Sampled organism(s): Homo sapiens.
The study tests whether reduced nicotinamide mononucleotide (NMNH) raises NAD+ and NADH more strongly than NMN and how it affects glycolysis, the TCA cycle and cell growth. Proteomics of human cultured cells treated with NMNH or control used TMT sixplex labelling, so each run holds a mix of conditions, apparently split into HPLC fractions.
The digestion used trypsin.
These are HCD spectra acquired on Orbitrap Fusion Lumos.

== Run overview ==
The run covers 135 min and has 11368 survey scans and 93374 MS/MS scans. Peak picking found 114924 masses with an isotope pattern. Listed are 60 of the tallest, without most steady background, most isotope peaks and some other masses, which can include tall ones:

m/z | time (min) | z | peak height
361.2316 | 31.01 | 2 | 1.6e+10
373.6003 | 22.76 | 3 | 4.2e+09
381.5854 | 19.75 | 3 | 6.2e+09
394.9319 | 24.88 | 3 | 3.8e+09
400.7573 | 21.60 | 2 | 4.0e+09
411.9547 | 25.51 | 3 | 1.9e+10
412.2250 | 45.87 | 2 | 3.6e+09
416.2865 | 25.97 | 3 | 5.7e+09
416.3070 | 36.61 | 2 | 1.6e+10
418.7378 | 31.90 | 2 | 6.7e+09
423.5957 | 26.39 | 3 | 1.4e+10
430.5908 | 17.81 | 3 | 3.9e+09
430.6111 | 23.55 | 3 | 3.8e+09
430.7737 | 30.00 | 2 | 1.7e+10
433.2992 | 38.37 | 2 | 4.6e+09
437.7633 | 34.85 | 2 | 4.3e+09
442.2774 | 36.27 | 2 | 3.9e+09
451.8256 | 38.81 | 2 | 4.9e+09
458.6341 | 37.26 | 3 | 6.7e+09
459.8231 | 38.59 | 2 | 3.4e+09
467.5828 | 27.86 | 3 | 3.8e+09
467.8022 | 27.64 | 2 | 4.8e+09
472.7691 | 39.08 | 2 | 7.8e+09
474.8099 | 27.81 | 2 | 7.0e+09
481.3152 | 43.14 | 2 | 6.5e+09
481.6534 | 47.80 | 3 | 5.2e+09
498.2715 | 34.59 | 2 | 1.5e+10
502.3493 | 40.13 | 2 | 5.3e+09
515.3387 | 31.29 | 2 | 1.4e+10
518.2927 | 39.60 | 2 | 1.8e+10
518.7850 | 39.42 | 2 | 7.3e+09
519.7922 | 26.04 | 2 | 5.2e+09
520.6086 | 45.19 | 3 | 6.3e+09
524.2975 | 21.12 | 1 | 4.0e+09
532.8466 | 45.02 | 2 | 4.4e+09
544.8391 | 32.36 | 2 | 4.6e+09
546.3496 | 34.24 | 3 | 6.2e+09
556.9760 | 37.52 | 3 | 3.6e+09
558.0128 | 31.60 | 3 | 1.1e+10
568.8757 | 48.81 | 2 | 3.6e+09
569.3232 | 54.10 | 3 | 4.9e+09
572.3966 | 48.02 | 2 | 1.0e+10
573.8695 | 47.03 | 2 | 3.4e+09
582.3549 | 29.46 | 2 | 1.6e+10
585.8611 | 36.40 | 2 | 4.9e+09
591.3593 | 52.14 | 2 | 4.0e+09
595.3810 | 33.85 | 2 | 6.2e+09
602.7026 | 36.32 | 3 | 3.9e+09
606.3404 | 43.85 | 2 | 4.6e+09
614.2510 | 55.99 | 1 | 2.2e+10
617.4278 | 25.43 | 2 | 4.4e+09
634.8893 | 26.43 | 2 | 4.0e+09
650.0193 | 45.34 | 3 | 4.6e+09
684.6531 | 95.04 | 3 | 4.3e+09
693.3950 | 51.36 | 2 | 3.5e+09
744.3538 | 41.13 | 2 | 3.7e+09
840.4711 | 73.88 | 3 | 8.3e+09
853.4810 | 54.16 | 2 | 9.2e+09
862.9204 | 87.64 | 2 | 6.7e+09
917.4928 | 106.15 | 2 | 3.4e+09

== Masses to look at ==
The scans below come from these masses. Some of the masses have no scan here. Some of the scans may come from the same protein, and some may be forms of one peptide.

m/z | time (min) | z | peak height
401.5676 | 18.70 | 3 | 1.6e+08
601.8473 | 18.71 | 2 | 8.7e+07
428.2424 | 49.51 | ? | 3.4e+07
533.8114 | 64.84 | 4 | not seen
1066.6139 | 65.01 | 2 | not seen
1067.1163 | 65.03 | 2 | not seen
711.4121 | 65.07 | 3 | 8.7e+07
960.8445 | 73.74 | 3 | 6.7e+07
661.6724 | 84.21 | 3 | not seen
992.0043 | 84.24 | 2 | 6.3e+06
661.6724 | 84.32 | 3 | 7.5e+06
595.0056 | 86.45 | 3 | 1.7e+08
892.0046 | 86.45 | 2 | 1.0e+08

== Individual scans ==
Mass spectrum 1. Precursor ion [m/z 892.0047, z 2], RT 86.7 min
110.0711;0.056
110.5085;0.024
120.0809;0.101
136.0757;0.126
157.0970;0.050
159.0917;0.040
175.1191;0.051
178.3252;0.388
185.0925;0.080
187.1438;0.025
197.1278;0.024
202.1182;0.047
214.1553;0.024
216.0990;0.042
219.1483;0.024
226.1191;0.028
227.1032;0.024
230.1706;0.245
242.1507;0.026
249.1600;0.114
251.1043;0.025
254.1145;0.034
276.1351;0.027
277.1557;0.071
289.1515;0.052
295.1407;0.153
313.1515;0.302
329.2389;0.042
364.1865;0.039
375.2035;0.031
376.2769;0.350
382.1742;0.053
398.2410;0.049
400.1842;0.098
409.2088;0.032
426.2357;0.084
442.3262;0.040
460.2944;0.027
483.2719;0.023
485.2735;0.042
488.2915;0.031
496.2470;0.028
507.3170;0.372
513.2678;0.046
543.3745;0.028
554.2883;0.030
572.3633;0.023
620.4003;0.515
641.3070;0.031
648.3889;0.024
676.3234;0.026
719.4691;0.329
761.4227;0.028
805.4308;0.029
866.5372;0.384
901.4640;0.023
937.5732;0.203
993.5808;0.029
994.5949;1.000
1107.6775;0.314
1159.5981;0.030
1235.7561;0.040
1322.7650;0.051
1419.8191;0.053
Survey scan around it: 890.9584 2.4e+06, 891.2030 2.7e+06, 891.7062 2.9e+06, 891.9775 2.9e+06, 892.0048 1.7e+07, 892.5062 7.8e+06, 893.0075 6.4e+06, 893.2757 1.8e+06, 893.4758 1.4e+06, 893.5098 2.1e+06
Fragment annotation:
| m/z | ion |
|---|---|
| 376.2769 | y1 |
| 507.3170 | y2 |
| 620.4003 | y3 |
| 719.4691 | y4 |
| 866.5372 | y5 |
| 937.5732 | y6 |
| 994.5949 | y7 |
| 1107.6775 | y8 |
| 1322.7650 | y10 |
| 1419.8191 | y11 |
| 277.1557 | b2 |
| 364.1865 | b3 |
| 676.3234 | b6 |
| 249.1600 | a2 |
| 157.0970 | internal-SP-CO |
| 185.0925 | internal-SP |
| 214.1553 | internal-QI-CO |
| 216.0990 | internal-SQ |
| 242.1507 | internal-QI |
| 251.1043 | internal-YS |
| 276.1351 | internal-GAF |
| 295.1407 | internal-PSQ-H2O |
| 313.1515 | internal-PSQ |
| 375.2035 | internal-GAFV |
| 400.1842 | internal-SPSQ |
| 426.2357 | internal-PSQI |
| 120.0809 | F immonium |
| 136.0757 | Y immonium |
| 230.1706 | whole tag |
Candidate: LYSPSQIGAFVLMK(tmt) (very high)
From: Stress-70 protein, mitochondrial (HSPA9, P38646)

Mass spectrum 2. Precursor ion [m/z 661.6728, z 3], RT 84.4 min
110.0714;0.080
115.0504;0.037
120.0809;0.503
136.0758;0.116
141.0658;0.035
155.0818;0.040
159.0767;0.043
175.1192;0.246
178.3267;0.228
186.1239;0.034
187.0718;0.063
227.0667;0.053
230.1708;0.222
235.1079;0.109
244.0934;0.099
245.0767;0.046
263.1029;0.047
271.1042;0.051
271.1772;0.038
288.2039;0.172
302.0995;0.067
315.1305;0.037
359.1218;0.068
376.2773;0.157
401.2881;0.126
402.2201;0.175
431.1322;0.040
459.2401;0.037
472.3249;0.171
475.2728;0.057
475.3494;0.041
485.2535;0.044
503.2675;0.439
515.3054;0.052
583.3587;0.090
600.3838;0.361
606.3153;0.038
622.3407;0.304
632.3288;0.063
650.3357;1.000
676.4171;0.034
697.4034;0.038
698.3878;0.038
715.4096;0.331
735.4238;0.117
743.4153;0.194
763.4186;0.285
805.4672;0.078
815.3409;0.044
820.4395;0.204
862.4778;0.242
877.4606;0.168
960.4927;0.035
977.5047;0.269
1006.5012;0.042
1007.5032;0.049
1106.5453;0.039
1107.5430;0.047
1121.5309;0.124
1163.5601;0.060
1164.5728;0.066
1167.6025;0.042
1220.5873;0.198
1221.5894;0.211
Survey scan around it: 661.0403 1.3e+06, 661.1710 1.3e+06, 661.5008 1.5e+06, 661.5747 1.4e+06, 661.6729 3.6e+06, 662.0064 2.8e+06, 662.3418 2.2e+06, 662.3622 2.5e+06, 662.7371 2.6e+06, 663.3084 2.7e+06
Fragment annotation:
| m/z | ion |
|---|---|
| 175.1192 | y1 |
| 288.2039 | y2 |
| 401.2881 | y3 |
| 472.3249 | y4 |
| 600.3838 | y5 |
| 715.4096 | y6 |
| 862.4778 | y7 |
| 977.5047 | y8 |
| 1106.5453 | y9 |
| 1163.5601 | y10 |
| 1220.5873 | y11 |
| 402.2201 | b2 |
| 503.2675 | b3 |
| 650.3357 | b4 |
| 763.4186 | b5 |
| 820.4395 | b6 |
| 877.4606 | b7 |
| 1006.5012 | b8 |
| 1121.5309 | b9 |
| 271.1772 | y2-NH3 |
| 583.3587 | y5-NH3 |
| 697.4034 | y6-H2O |
| 698.3878 | y6-NH3 |
| 485.2535 | b3-H2O |
| 632.3288 | b4-H2O |
| 475.2728 | a3 |
| 622.3407 | a4 |
| 735.4238 | a5 |
| 115.0504 | internal-GG |
| 159.0767 | internal-GE-CO |
| 187.0718 | internal-GE |
| 227.0667 | internal-ED-H2O |
| 235.1079 | internal-DF-CO |
| 244.0934 | internal-DQ |
| 245.0767 | internal-ED |
| 263.1029 | internal-DF |
| 302.0995 | internal-GED |
| 315.1305 | internal-DQA |
| 359.1218 | internal-GGED |
| 120.0809 | F immonium |
| 230.1708 | whole tag |
| 1007.5032 | b8 isotope |
| 1107.5430 | y9 isotope |
| 1164.5728 | y10 isotope |
| 1221.5894 | y11 isotope |
Candidate: (tmt)-GDTFLGGEDFDQALLR (very high)
From: Stress-70 protein, mitochondrial (HSPA9, P38646)

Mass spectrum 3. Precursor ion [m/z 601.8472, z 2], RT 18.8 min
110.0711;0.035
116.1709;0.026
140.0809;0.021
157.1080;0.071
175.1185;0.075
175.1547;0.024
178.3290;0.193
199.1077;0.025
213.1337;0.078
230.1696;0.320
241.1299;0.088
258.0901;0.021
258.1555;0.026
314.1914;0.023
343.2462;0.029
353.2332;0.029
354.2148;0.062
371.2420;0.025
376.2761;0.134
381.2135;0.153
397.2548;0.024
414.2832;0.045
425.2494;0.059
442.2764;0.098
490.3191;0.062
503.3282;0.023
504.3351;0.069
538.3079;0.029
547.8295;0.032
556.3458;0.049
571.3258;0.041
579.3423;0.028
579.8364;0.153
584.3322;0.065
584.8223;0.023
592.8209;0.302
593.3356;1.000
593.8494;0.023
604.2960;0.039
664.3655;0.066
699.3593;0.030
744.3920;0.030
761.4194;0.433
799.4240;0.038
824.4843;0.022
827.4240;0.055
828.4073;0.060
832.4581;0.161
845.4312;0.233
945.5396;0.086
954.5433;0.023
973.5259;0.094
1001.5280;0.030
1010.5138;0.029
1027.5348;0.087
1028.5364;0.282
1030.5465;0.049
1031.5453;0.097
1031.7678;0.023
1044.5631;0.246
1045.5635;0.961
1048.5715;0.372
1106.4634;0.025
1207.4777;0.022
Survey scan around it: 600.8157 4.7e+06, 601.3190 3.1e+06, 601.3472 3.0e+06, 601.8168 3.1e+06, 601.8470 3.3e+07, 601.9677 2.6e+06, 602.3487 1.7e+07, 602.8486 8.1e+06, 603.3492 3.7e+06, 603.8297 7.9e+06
Fragment annotation:
| m/z | ion |
|---|---|
| 376.2761 | y1 |
| 504.3351 | y2 |
| 664.3655 | y3 |
| 761.4194 | y4 |
| 381.2135 | y4++ |
| 832.4581 | y5 |
| 945.5396 | y6 |
| 258.1555 | b2 |
| 371.2420 | b3 |
| 442.2764 | b4 |
| 699.3593 | b6 |
| 827.4240 | b7 |
| 744.3920 | y4-NH3 |
| 241.1299 | b2-NH3 |
| 353.2332 | b3-H2O |
| 354.2148 | b3-NH3 |
| 425.2494 | b4-NH3 |
| 343.2462 | a3 |
| 414.2832 | a4 |
| 799.4240 | a7 |
| 593.3356 | parent-NH3++ |
| 230.1696 | whole tag |
Candidate: RTIAPC(cam)QK(tmt) (very high)
From: Stress-70 protein, mitochondrial (HSPA9, P38646)

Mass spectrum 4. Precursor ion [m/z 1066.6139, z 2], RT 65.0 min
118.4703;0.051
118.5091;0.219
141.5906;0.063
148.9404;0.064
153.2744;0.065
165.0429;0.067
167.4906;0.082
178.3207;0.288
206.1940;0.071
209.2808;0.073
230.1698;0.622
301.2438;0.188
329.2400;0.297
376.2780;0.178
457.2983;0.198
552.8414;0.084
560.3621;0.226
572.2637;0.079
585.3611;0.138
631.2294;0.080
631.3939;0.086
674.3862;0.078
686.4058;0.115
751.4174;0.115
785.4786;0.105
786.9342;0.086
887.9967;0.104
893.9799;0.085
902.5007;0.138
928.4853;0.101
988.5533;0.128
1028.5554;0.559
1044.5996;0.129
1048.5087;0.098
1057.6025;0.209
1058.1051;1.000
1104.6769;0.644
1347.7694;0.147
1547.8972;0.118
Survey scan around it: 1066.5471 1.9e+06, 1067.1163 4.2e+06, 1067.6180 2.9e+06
Fragment annotation:
| m/z | ion |
|---|---|
| 376.2780 | y1 |
| 560.3621 | y3 |
| 631.3939 | y4 |
| 1104.6769 | y8 |
| 552.8414 | y8++ |
| 1347.7694 | y10 |
| 674.3862 | y10++ |
| 1547.8972 | y12 |
| 902.5007 | y14++ |
| 329.2400 | b1 |
| 457.2983 | b2 |
| 585.3611 | b3 |
| 686.4058 | b4 |
| 785.4786 | b5 |
| 1028.5554 | b7 |
| 751.4174 | b11++ |
| 786.9342 | b12++ |
| 893.9799 | y14-NH3++ |
| 301.2438 | a1 |
| 1057.6025 | parent-H2O++ |
| 1058.1051 | parent-NH3++ |
| 230.1698 | whole tag |
Candidate: (tmt)-VQQTVQDLFGRAPSK(tmt) (very high)
From: Stress-70 protein, mitochondrial (HSPA9, P38646)

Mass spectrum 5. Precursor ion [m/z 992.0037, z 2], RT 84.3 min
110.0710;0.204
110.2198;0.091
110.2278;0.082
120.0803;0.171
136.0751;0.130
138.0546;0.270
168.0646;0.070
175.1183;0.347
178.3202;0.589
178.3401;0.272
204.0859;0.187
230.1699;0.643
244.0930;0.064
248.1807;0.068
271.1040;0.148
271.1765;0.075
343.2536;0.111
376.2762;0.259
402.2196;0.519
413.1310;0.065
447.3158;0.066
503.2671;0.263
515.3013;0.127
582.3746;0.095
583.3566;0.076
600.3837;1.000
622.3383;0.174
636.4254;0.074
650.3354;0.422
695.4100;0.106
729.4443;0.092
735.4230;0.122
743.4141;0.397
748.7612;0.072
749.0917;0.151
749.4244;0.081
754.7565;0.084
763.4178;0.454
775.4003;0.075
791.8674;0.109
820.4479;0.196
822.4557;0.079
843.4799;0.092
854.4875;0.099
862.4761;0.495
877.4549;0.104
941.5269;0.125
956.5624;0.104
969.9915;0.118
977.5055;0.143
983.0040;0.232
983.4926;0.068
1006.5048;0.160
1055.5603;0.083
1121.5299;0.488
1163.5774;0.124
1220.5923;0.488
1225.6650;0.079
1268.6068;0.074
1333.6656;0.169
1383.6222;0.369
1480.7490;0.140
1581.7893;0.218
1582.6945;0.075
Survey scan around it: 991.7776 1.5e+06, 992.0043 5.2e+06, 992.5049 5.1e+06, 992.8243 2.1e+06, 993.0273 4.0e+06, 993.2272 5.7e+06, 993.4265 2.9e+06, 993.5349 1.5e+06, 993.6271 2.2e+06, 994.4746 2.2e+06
The same neutral mass as scan 2, at another charge and at about the same time. The peaks in common include scan 2's b8, b9, y1, y5, y7, y8, y10 and y11.
Fragment annotation:
| m/z | ion |
|---|---|
| 175.1183 | y1 |
| 600.3837 | y5 |
| 862.4761 | y7 |
| 977.5055 | y8 |
| 1163.5774 | y10 |
| 1220.5923 | y11 |
| 1333.6656 | y12 |
| 1480.7490 | y13 |
| 1581.7893 | y14 |
| 402.2196 | b2 |
| 503.2671 | b3 |
| 650.3354 | b4 |
| 763.4178 | b5 |
| 820.4479 | b6 |
| 877.4549 | b7 |
| 1006.5048 | b8 |
| 1121.5299 | b9 |
| 1268.6068 | b10 |
| 1383.6222 | b11 |
| 271.1765 | y2-NH3 |
| 583.3566 | y5-NH3 |
| 622.3383 | a4 |
| 735.4230 | a5 |
| 983.0040 | parent-H2O++ |
| 983.4926 | parent-NH3++ |
| 244.0930 | internal-DQ |
| 120.0803 | F immonium |
| 230.1699 | whole tag |
Candidate: (tmt)-GDTFLGGEDFDQALLR (very high)
From: Stress-70 protein, mitochondrial (HSPA9, P38646)

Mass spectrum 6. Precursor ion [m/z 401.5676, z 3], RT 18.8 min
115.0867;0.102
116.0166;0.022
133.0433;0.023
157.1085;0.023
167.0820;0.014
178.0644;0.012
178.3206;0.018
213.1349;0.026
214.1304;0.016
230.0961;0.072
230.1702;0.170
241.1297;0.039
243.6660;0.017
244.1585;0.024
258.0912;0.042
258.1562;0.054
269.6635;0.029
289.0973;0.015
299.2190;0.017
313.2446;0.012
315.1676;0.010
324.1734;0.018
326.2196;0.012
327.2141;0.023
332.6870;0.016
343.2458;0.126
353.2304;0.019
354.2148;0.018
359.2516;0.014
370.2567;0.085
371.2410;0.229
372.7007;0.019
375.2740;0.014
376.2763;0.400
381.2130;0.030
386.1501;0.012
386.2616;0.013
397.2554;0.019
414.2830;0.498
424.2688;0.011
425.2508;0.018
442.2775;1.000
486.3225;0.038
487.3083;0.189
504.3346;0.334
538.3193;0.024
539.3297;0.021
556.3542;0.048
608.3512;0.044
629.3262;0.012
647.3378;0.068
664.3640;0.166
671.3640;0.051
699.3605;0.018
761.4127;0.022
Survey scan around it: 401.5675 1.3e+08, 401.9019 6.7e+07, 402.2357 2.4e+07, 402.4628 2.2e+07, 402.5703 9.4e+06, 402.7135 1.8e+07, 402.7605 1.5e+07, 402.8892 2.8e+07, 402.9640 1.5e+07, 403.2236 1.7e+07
The same neutral mass as scan 3, in a different charge state and at about the same time. Recurring here: scan 3's b3, b4, b6, y1, y2, y3, y4 and y4++.
Fragment annotation:
| m/z | ion |
|---|---|
| 376.2763 | y1 |
| 504.3346 | y2 |
| 664.3640 | y3 |
| 332.6870 | y3++ |
| 761.4127 | y4 |
| 381.2130 | y4++ |
| 258.1562 | b2 |
| 371.2410 | b3 |
| 442.2775 | b4 |
| 539.3297 | b5 |
| 699.3605 | b6 |
| 359.2516 | y1-NH3 |
| 486.3225 | y2-H2O |
| 487.3083 | y2-NH3 |
| 244.1585 | y2-NH3++ |
| 647.3378 | y3-NH3 |
| 324.1734 | y3-NH3++ |
| 372.7007 | y4-NH3++ |
| 241.1297 | b2-NH3 |
| 353.2304 | b3-H2O |
| 354.2148 | b3-NH3 |
| 424.2688 | b4-H2O |
| 425.2508 | b4-NH3 |
| 343.2458 | a3 |
| 414.2830 | a4 |
| 671.3640 | a6 |
| 230.0961 | internal-PC(cam)-CO |
| 258.0912 | internal-PC(cam) |
| 289.0973 | internal-C(cam)Q |
| 386.1501 | internal-PC(cam)Q |
| 133.0433 | C(cam) immonium |
| 230.1702 | whole tag |
Candidate: RTIAPC(cam)QK(tmt) (very high)
From: Stress-70 protein, mitochondrial (HSPA9, P38646)

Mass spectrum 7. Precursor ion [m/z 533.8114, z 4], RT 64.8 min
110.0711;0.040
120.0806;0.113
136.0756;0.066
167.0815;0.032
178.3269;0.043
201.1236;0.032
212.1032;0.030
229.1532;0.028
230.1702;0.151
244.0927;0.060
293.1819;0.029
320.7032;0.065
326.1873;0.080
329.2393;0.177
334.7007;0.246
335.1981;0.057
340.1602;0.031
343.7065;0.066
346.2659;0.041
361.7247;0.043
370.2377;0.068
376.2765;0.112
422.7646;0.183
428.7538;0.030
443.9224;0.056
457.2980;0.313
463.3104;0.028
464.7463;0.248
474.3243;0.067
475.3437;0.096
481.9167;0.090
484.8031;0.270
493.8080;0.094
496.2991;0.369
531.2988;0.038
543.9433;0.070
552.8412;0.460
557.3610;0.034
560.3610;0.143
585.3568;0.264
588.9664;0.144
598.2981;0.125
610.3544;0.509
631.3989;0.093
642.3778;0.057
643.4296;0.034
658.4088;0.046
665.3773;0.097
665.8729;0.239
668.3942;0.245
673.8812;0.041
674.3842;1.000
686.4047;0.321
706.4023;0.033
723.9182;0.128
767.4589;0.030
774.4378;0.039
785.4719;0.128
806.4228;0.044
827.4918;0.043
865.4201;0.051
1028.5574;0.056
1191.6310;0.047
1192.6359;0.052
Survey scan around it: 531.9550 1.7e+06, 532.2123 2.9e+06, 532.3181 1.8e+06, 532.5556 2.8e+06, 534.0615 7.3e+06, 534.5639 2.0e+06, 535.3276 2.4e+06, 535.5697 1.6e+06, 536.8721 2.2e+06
The same neutral mass as scan 4, in a different charge state and at about the same time. Shared peaks include that scan's b4, b5, b7, y1, y3, y4, y8++ and y10++.
Fragment annotation:
| m/z | ion |
|---|---|
| 376.2765 | y1 |
| 463.3104 | y2 |
| 560.3610 | y3 |
| 631.3989 | y4 |
| 422.7646 | y6++ |
| 496.2991 | y7++ |
| 552.8412 | y8++ |
| 610.3544 | y9++ |
| 674.3842 | y10++ |
| 723.9182 | y11++ |
| 774.4378 | y12++ |
| 329.2393 | b1 |
| 457.2980 | b2 |
| 585.3568 | b3 |
| 686.4047 | b4 |
| 785.4719 | b5 |
| 1028.5574 | b7 |
| 827.4918 | y6-NH3 |
| 665.3773 | y10-H2O++ |
| 665.8729 | y10-NH3++ |
| 668.3942 | b4-H2O |
| 767.4589 | b5-H2O |
| 557.3610 | a3 |
| 658.4088 | a4 |
| 201.1236 | internal-TV |
| 244.0927 | internal-QD |
| 120.0806 | F immonium |
| 230.1702 | whole tag |
Candidate: (tmt)-VQQTVQDLFGRAPSK(tmt) (very high)
From: Stress-70 protein, mitochondrial (HSPA9, P38646)

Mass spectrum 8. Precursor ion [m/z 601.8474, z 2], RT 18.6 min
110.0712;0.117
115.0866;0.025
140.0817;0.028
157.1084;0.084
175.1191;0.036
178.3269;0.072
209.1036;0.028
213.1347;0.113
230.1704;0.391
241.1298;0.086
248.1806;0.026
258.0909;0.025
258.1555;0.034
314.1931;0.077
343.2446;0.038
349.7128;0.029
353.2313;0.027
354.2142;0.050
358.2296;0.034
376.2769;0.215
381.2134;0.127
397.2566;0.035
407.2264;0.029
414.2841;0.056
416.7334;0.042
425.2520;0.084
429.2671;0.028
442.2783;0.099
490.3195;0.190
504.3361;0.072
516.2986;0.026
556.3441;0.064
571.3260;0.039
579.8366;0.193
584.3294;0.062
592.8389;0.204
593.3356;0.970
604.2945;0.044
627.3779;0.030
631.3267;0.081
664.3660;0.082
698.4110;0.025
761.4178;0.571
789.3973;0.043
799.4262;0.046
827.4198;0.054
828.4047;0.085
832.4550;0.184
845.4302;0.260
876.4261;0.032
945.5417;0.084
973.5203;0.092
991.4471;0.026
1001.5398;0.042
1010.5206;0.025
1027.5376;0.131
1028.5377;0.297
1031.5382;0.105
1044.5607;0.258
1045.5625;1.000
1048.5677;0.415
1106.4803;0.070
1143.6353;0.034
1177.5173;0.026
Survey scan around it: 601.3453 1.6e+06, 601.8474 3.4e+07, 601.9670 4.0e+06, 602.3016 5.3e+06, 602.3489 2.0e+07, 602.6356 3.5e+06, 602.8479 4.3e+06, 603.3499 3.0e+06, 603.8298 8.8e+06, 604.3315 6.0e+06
The same precursor as scan 3 and at about the same time. Shared peaks include that scan's b7, y1, y2, y3, y4, y4++, y5 and y6.
Fragment annotation:
| m/z | ion |
|---|---|
| 376.2769 | y1 |
| 504.3361 | y2 |
| 664.3660 | y3 |
| 761.4178 | y4 |
| 381.2134 | y4++ |
| 832.4550 | y5 |
| 416.7334 | y5++ |
| 945.5417 | y6 |
| 258.1555 | b2 |
| 442.2783 | b4 |
| 827.4198 | b7 |
| 241.1298 | b2-NH3 |
| 353.2313 | b3-H2O |
| 354.2142 | b3-NH3 |
| 425.2520 | b4-NH3 |
| 343.2446 | a3 |
| 414.2841 | a4 |
| 799.4262 | a7 |
| 592.8389 | parent-H2O++ |
| 593.3356 | parent-NH3++ |
| 230.1704 | whole tag |
Candidate: RTIAPC(cam)QK(tmt) (very high)
From: Stress-70 protein, mitochondrial (HSPA9, P38646)

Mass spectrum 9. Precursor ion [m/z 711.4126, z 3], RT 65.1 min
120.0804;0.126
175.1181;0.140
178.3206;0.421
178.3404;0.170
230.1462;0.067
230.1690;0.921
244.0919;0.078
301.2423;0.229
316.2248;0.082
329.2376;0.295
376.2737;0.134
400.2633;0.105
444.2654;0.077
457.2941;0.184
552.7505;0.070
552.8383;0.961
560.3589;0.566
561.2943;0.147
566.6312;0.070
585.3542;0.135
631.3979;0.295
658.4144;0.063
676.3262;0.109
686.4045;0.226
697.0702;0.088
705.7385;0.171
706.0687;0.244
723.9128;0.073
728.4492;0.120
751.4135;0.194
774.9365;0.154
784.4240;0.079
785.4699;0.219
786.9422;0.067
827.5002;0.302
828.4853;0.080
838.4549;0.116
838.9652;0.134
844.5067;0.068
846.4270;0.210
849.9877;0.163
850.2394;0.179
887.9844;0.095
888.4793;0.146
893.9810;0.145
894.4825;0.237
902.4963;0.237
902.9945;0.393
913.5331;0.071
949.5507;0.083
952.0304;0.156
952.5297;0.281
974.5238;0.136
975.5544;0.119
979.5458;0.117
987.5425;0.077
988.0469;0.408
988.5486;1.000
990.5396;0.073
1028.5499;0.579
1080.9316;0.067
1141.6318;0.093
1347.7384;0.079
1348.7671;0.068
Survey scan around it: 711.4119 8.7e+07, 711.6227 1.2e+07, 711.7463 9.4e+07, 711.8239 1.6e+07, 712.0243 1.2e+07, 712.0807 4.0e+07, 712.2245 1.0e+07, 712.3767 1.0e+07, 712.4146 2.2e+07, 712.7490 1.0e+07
Same neutral mass as scan 7, at another charge and at about the same time. Shared peaks include that scan's b4, b5, b7, y1, y3, y4, y8++ and y11++.
Fragment annotation:
| m/z | ion |
|---|---|
| 376.2737 | y1 |
| 560.3589 | y3 |
| 631.3979 | y4 |
| 844.5067 | y6 |
| 552.8383 | y8++ |
| 1347.7384 | y10 |
| 723.9128 | y11++ |
| 838.4549 | y13++ |
| 902.4963 | y14++ |
| 329.2376 | b1 |
| 457.2941 | b2 |
| 585.3542 | b3 |
| 686.4045 | b4 |
| 785.4699 | b5 |
| 913.5331 | b6 |
| 1028.5499 | b7 |
| 1141.6318 | b8 |
| 751.4135 | b11++ |
| 786.9422 | b12++ |
| 827.5002 | y6-NH3 |
| 893.9810 | y14-NH3++ |
| 301.2423 | a1 |
| 705.7385 | parent-NH3+++ |
| 244.0919 | internal-QD |
| 120.0804 | F immonium |
| 230.1690 | whole tag |
| 706.0687 | parent-NH3+++ isotope |
| 894.4825 | y14-NH3++ isotope |
| 902.9945 | y14++ isotope |
Candidate: (tmt)-VQQTVQDLFGRAPSK(tmt) (very high)
From: Stress-70 protein, mitochondrial (HSPA9, P38646)

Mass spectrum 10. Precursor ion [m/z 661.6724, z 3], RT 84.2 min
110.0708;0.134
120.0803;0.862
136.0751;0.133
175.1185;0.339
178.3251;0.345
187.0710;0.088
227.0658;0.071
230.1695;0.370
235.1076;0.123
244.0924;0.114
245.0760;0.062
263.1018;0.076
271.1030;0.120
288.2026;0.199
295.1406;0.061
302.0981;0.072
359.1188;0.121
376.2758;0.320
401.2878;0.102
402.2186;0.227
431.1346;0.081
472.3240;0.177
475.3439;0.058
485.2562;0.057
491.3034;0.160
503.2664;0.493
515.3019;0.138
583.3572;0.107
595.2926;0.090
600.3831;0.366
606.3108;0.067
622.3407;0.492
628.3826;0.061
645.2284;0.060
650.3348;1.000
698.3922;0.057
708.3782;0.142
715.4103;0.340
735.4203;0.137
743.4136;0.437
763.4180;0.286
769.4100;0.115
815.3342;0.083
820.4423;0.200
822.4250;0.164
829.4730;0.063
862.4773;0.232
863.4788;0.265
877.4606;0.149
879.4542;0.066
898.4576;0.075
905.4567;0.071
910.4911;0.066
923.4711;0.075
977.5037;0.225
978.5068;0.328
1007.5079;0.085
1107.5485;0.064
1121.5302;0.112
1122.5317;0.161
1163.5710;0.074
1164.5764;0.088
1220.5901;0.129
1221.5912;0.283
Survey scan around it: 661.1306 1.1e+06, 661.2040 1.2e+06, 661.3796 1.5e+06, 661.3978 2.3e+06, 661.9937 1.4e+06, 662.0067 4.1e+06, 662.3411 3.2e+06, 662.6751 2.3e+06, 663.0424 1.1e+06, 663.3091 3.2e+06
Same precursor as scan 2 and at about the same time. The peaks in common include scan 2's y3, y4, y5, y6, y7, y8, y10 and y11.
Fragment annotation:
| m/z | ion |
|---|---|
| 175.1185 | y1 |
| 288.2026 | y2 |
| 401.2878 | y3 |
| 472.3240 | y4 |
| 600.3831 | y5 |
| 715.4103 | y6 |
| 862.4773 | y7 |
| 977.5037 | y8 |
| 1163.5710 | y10 |
| 1220.5901 | y11 |
| 402.2186 | b2 |
| 503.2664 | b3 |
| 650.3348 | b4 |
| 763.4180 | b5 |
| 820.4423 | b6 |
| 877.4606 | b7 |
| 1121.5302 | b9 |
| 583.3572 | y5-NH3 |
| 485.2562 | b3-H2O |
| 622.3407 | a4 |
| 735.4203 | a5 |
| 187.0710 | internal-GE |
| 227.0658 | internal-ED-H2O |
| 235.1076 | internal-DF-CO |
| 244.0924 | internal-DQ |
| 245.0760 | internal-ED |
| 263.1018 | internal-DF |
| 302.0981 | internal-GED |
| 359.1188 | internal-GGED |
| 120.0803 | F immonium |
| 230.1695 | whole tag |
| 1164.5764 | y10 isotope |
Candidate: (tmt)-GDTFLGGEDFDQALLR (very high)
From: Stress-70 protein, mitochondrial (HSPA9, P38646)

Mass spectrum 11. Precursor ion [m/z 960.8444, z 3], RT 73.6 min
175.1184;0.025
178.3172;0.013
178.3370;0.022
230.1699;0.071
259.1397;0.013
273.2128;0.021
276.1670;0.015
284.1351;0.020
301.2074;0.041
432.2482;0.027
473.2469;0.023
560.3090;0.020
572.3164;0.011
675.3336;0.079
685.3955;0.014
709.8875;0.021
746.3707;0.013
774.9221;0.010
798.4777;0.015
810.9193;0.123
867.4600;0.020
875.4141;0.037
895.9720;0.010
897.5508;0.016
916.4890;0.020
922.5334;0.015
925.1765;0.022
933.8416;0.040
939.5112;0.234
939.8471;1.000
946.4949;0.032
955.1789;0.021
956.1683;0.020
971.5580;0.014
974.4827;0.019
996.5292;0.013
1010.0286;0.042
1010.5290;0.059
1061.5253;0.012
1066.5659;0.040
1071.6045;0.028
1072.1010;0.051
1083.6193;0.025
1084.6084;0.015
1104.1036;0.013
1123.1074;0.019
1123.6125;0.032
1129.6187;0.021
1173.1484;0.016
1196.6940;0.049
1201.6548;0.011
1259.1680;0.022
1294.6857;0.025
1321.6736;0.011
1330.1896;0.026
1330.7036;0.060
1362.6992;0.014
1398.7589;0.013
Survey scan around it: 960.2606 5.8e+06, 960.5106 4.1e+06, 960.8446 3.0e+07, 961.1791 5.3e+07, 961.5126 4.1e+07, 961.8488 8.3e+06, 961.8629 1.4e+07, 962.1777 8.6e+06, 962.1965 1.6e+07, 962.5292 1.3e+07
Fragment annotation:
| m/z | ion |
|---|---|
| 175.1184 | y1 |
| 276.1670 | y2 |
| 301.2074 | b1 |
| 432.2482 | b2 |
| 560.3090 | b3 |
| 675.3336 | b4 |
| 746.3707 | b5 |
| 875.4141 | b6 |
| 974.4827 | b7 |
| 709.8875 | b9++ |
| 810.9193 | b11++ |
| 867.4600 | b12++ |
| 895.9720 | b13++ |
| 1010.0286 | b15++ |
| 1066.5659 | b16++ |
| 1123.1074 | b17++ |
| 259.1397 | y2-NH3 |
| 473.2469 | y5-CH4SO |
| 572.3164 | y6-CH4SO |
| 685.3955 | y7-CH4SO |
| 897.5508 | y9-CH4SO |
| 1083.6193 | y11-CH4SO |
| 1196.6940 | y12-CH4SO |
| 1398.7589 | y14-CH4SO |
| 273.2128 | a1 |
| 939.5112 | parent-CH4SO+++ |
| 955.1789 | parent-NH3+++ |
| 230.1699 | whole tag |
| 1010.5290 | b15++ isotope |
| 1123.6125 | b17++ isotope |
Candidate: (tmt)-AMQDAEVSK(tmt)SDIGEVILVGGM(ox)TR (very high)
From: Stress-70 protein, mitochondrial (HSPA9, P38646)

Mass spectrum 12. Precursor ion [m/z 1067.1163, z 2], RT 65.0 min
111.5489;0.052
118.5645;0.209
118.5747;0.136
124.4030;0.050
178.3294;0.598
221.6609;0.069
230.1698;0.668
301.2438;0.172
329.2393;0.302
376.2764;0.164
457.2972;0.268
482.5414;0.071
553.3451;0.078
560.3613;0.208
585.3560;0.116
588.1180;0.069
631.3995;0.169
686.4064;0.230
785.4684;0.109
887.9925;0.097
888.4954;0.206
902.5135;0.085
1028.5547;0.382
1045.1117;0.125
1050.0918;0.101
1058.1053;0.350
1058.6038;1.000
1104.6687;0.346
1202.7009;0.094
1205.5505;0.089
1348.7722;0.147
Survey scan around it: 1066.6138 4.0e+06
Fragment annotation:
| m/z | ion |
|---|---|
| 376.2764 | y1 |
| 560.3613 | y3 |
| 631.3995 | y4 |
| 1104.6687 | y8 |
| 329.2393 | b1 |
| 457.2972 | b2 |
| 585.3560 | b3 |
| 686.4064 | b4 |
| 785.4684 | b5 |
| 1028.5547 | b7 |
| 301.2438 | a1 |
| 1058.1053 | parent-NH3++ |
| 230.1698 | whole tag |
| 1058.6038 | parent-NH3++ isotope |
Candidate: (tmt)-VQQTVQDLFGRAPSK(tmt) with an M+1 precursor (very high)
From: Stress-70 protein, mitochondrial (HSPA9, P38646)

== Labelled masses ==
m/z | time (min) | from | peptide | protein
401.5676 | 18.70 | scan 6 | RTIAPC(cam)QK(tmt) | HSPA9
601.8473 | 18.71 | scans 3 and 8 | RTIAPC(cam)QK(tmt) | HSPA9
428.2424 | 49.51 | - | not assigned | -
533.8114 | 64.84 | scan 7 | (tmt)-VQQTVQDLFGRAPSK(tmt) | HSPA9
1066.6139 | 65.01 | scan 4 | (tmt)-VQQTVQDLFGRAPSK(tmt) | HSPA9
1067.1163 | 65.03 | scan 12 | (tmt)-VQQTVQDLFGRAPSK(tmt) with an M+1 precursor | HSPA9
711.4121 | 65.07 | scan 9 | (tmt)-VQQTVQDLFGRAPSK(tmt) | HSPA9
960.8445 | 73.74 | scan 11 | (tmt)-AMQDAEVSK(tmt)SDIGEVILVGGM(ox)TR | HSPA9
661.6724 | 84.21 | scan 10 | (tmt)-GDTFLGGEDFDQALLR | HSPA9
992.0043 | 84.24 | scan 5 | (tmt)-GDTFLGGEDFDQALLR | HSPA9
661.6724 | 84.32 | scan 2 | (tmt)-GDTFLGGEDFDQALLR | HSPA9
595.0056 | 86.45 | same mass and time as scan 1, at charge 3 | LYSPSQIGAFVLMK(tmt) | HSPA9
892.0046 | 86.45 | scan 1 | LYSPSQIGAFVLMK(tmt) | HSPA9

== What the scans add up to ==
- Scans 1, 2, 3, 4, 5, 6, 7, 8, 9, 10, 11 and 12: 5 peptides of Stress-70 protein, mitochondrial (HSPA9, P38646). These scans cover residues 160-173, 269-284, 361-391 and 395-409 of its 679 residues.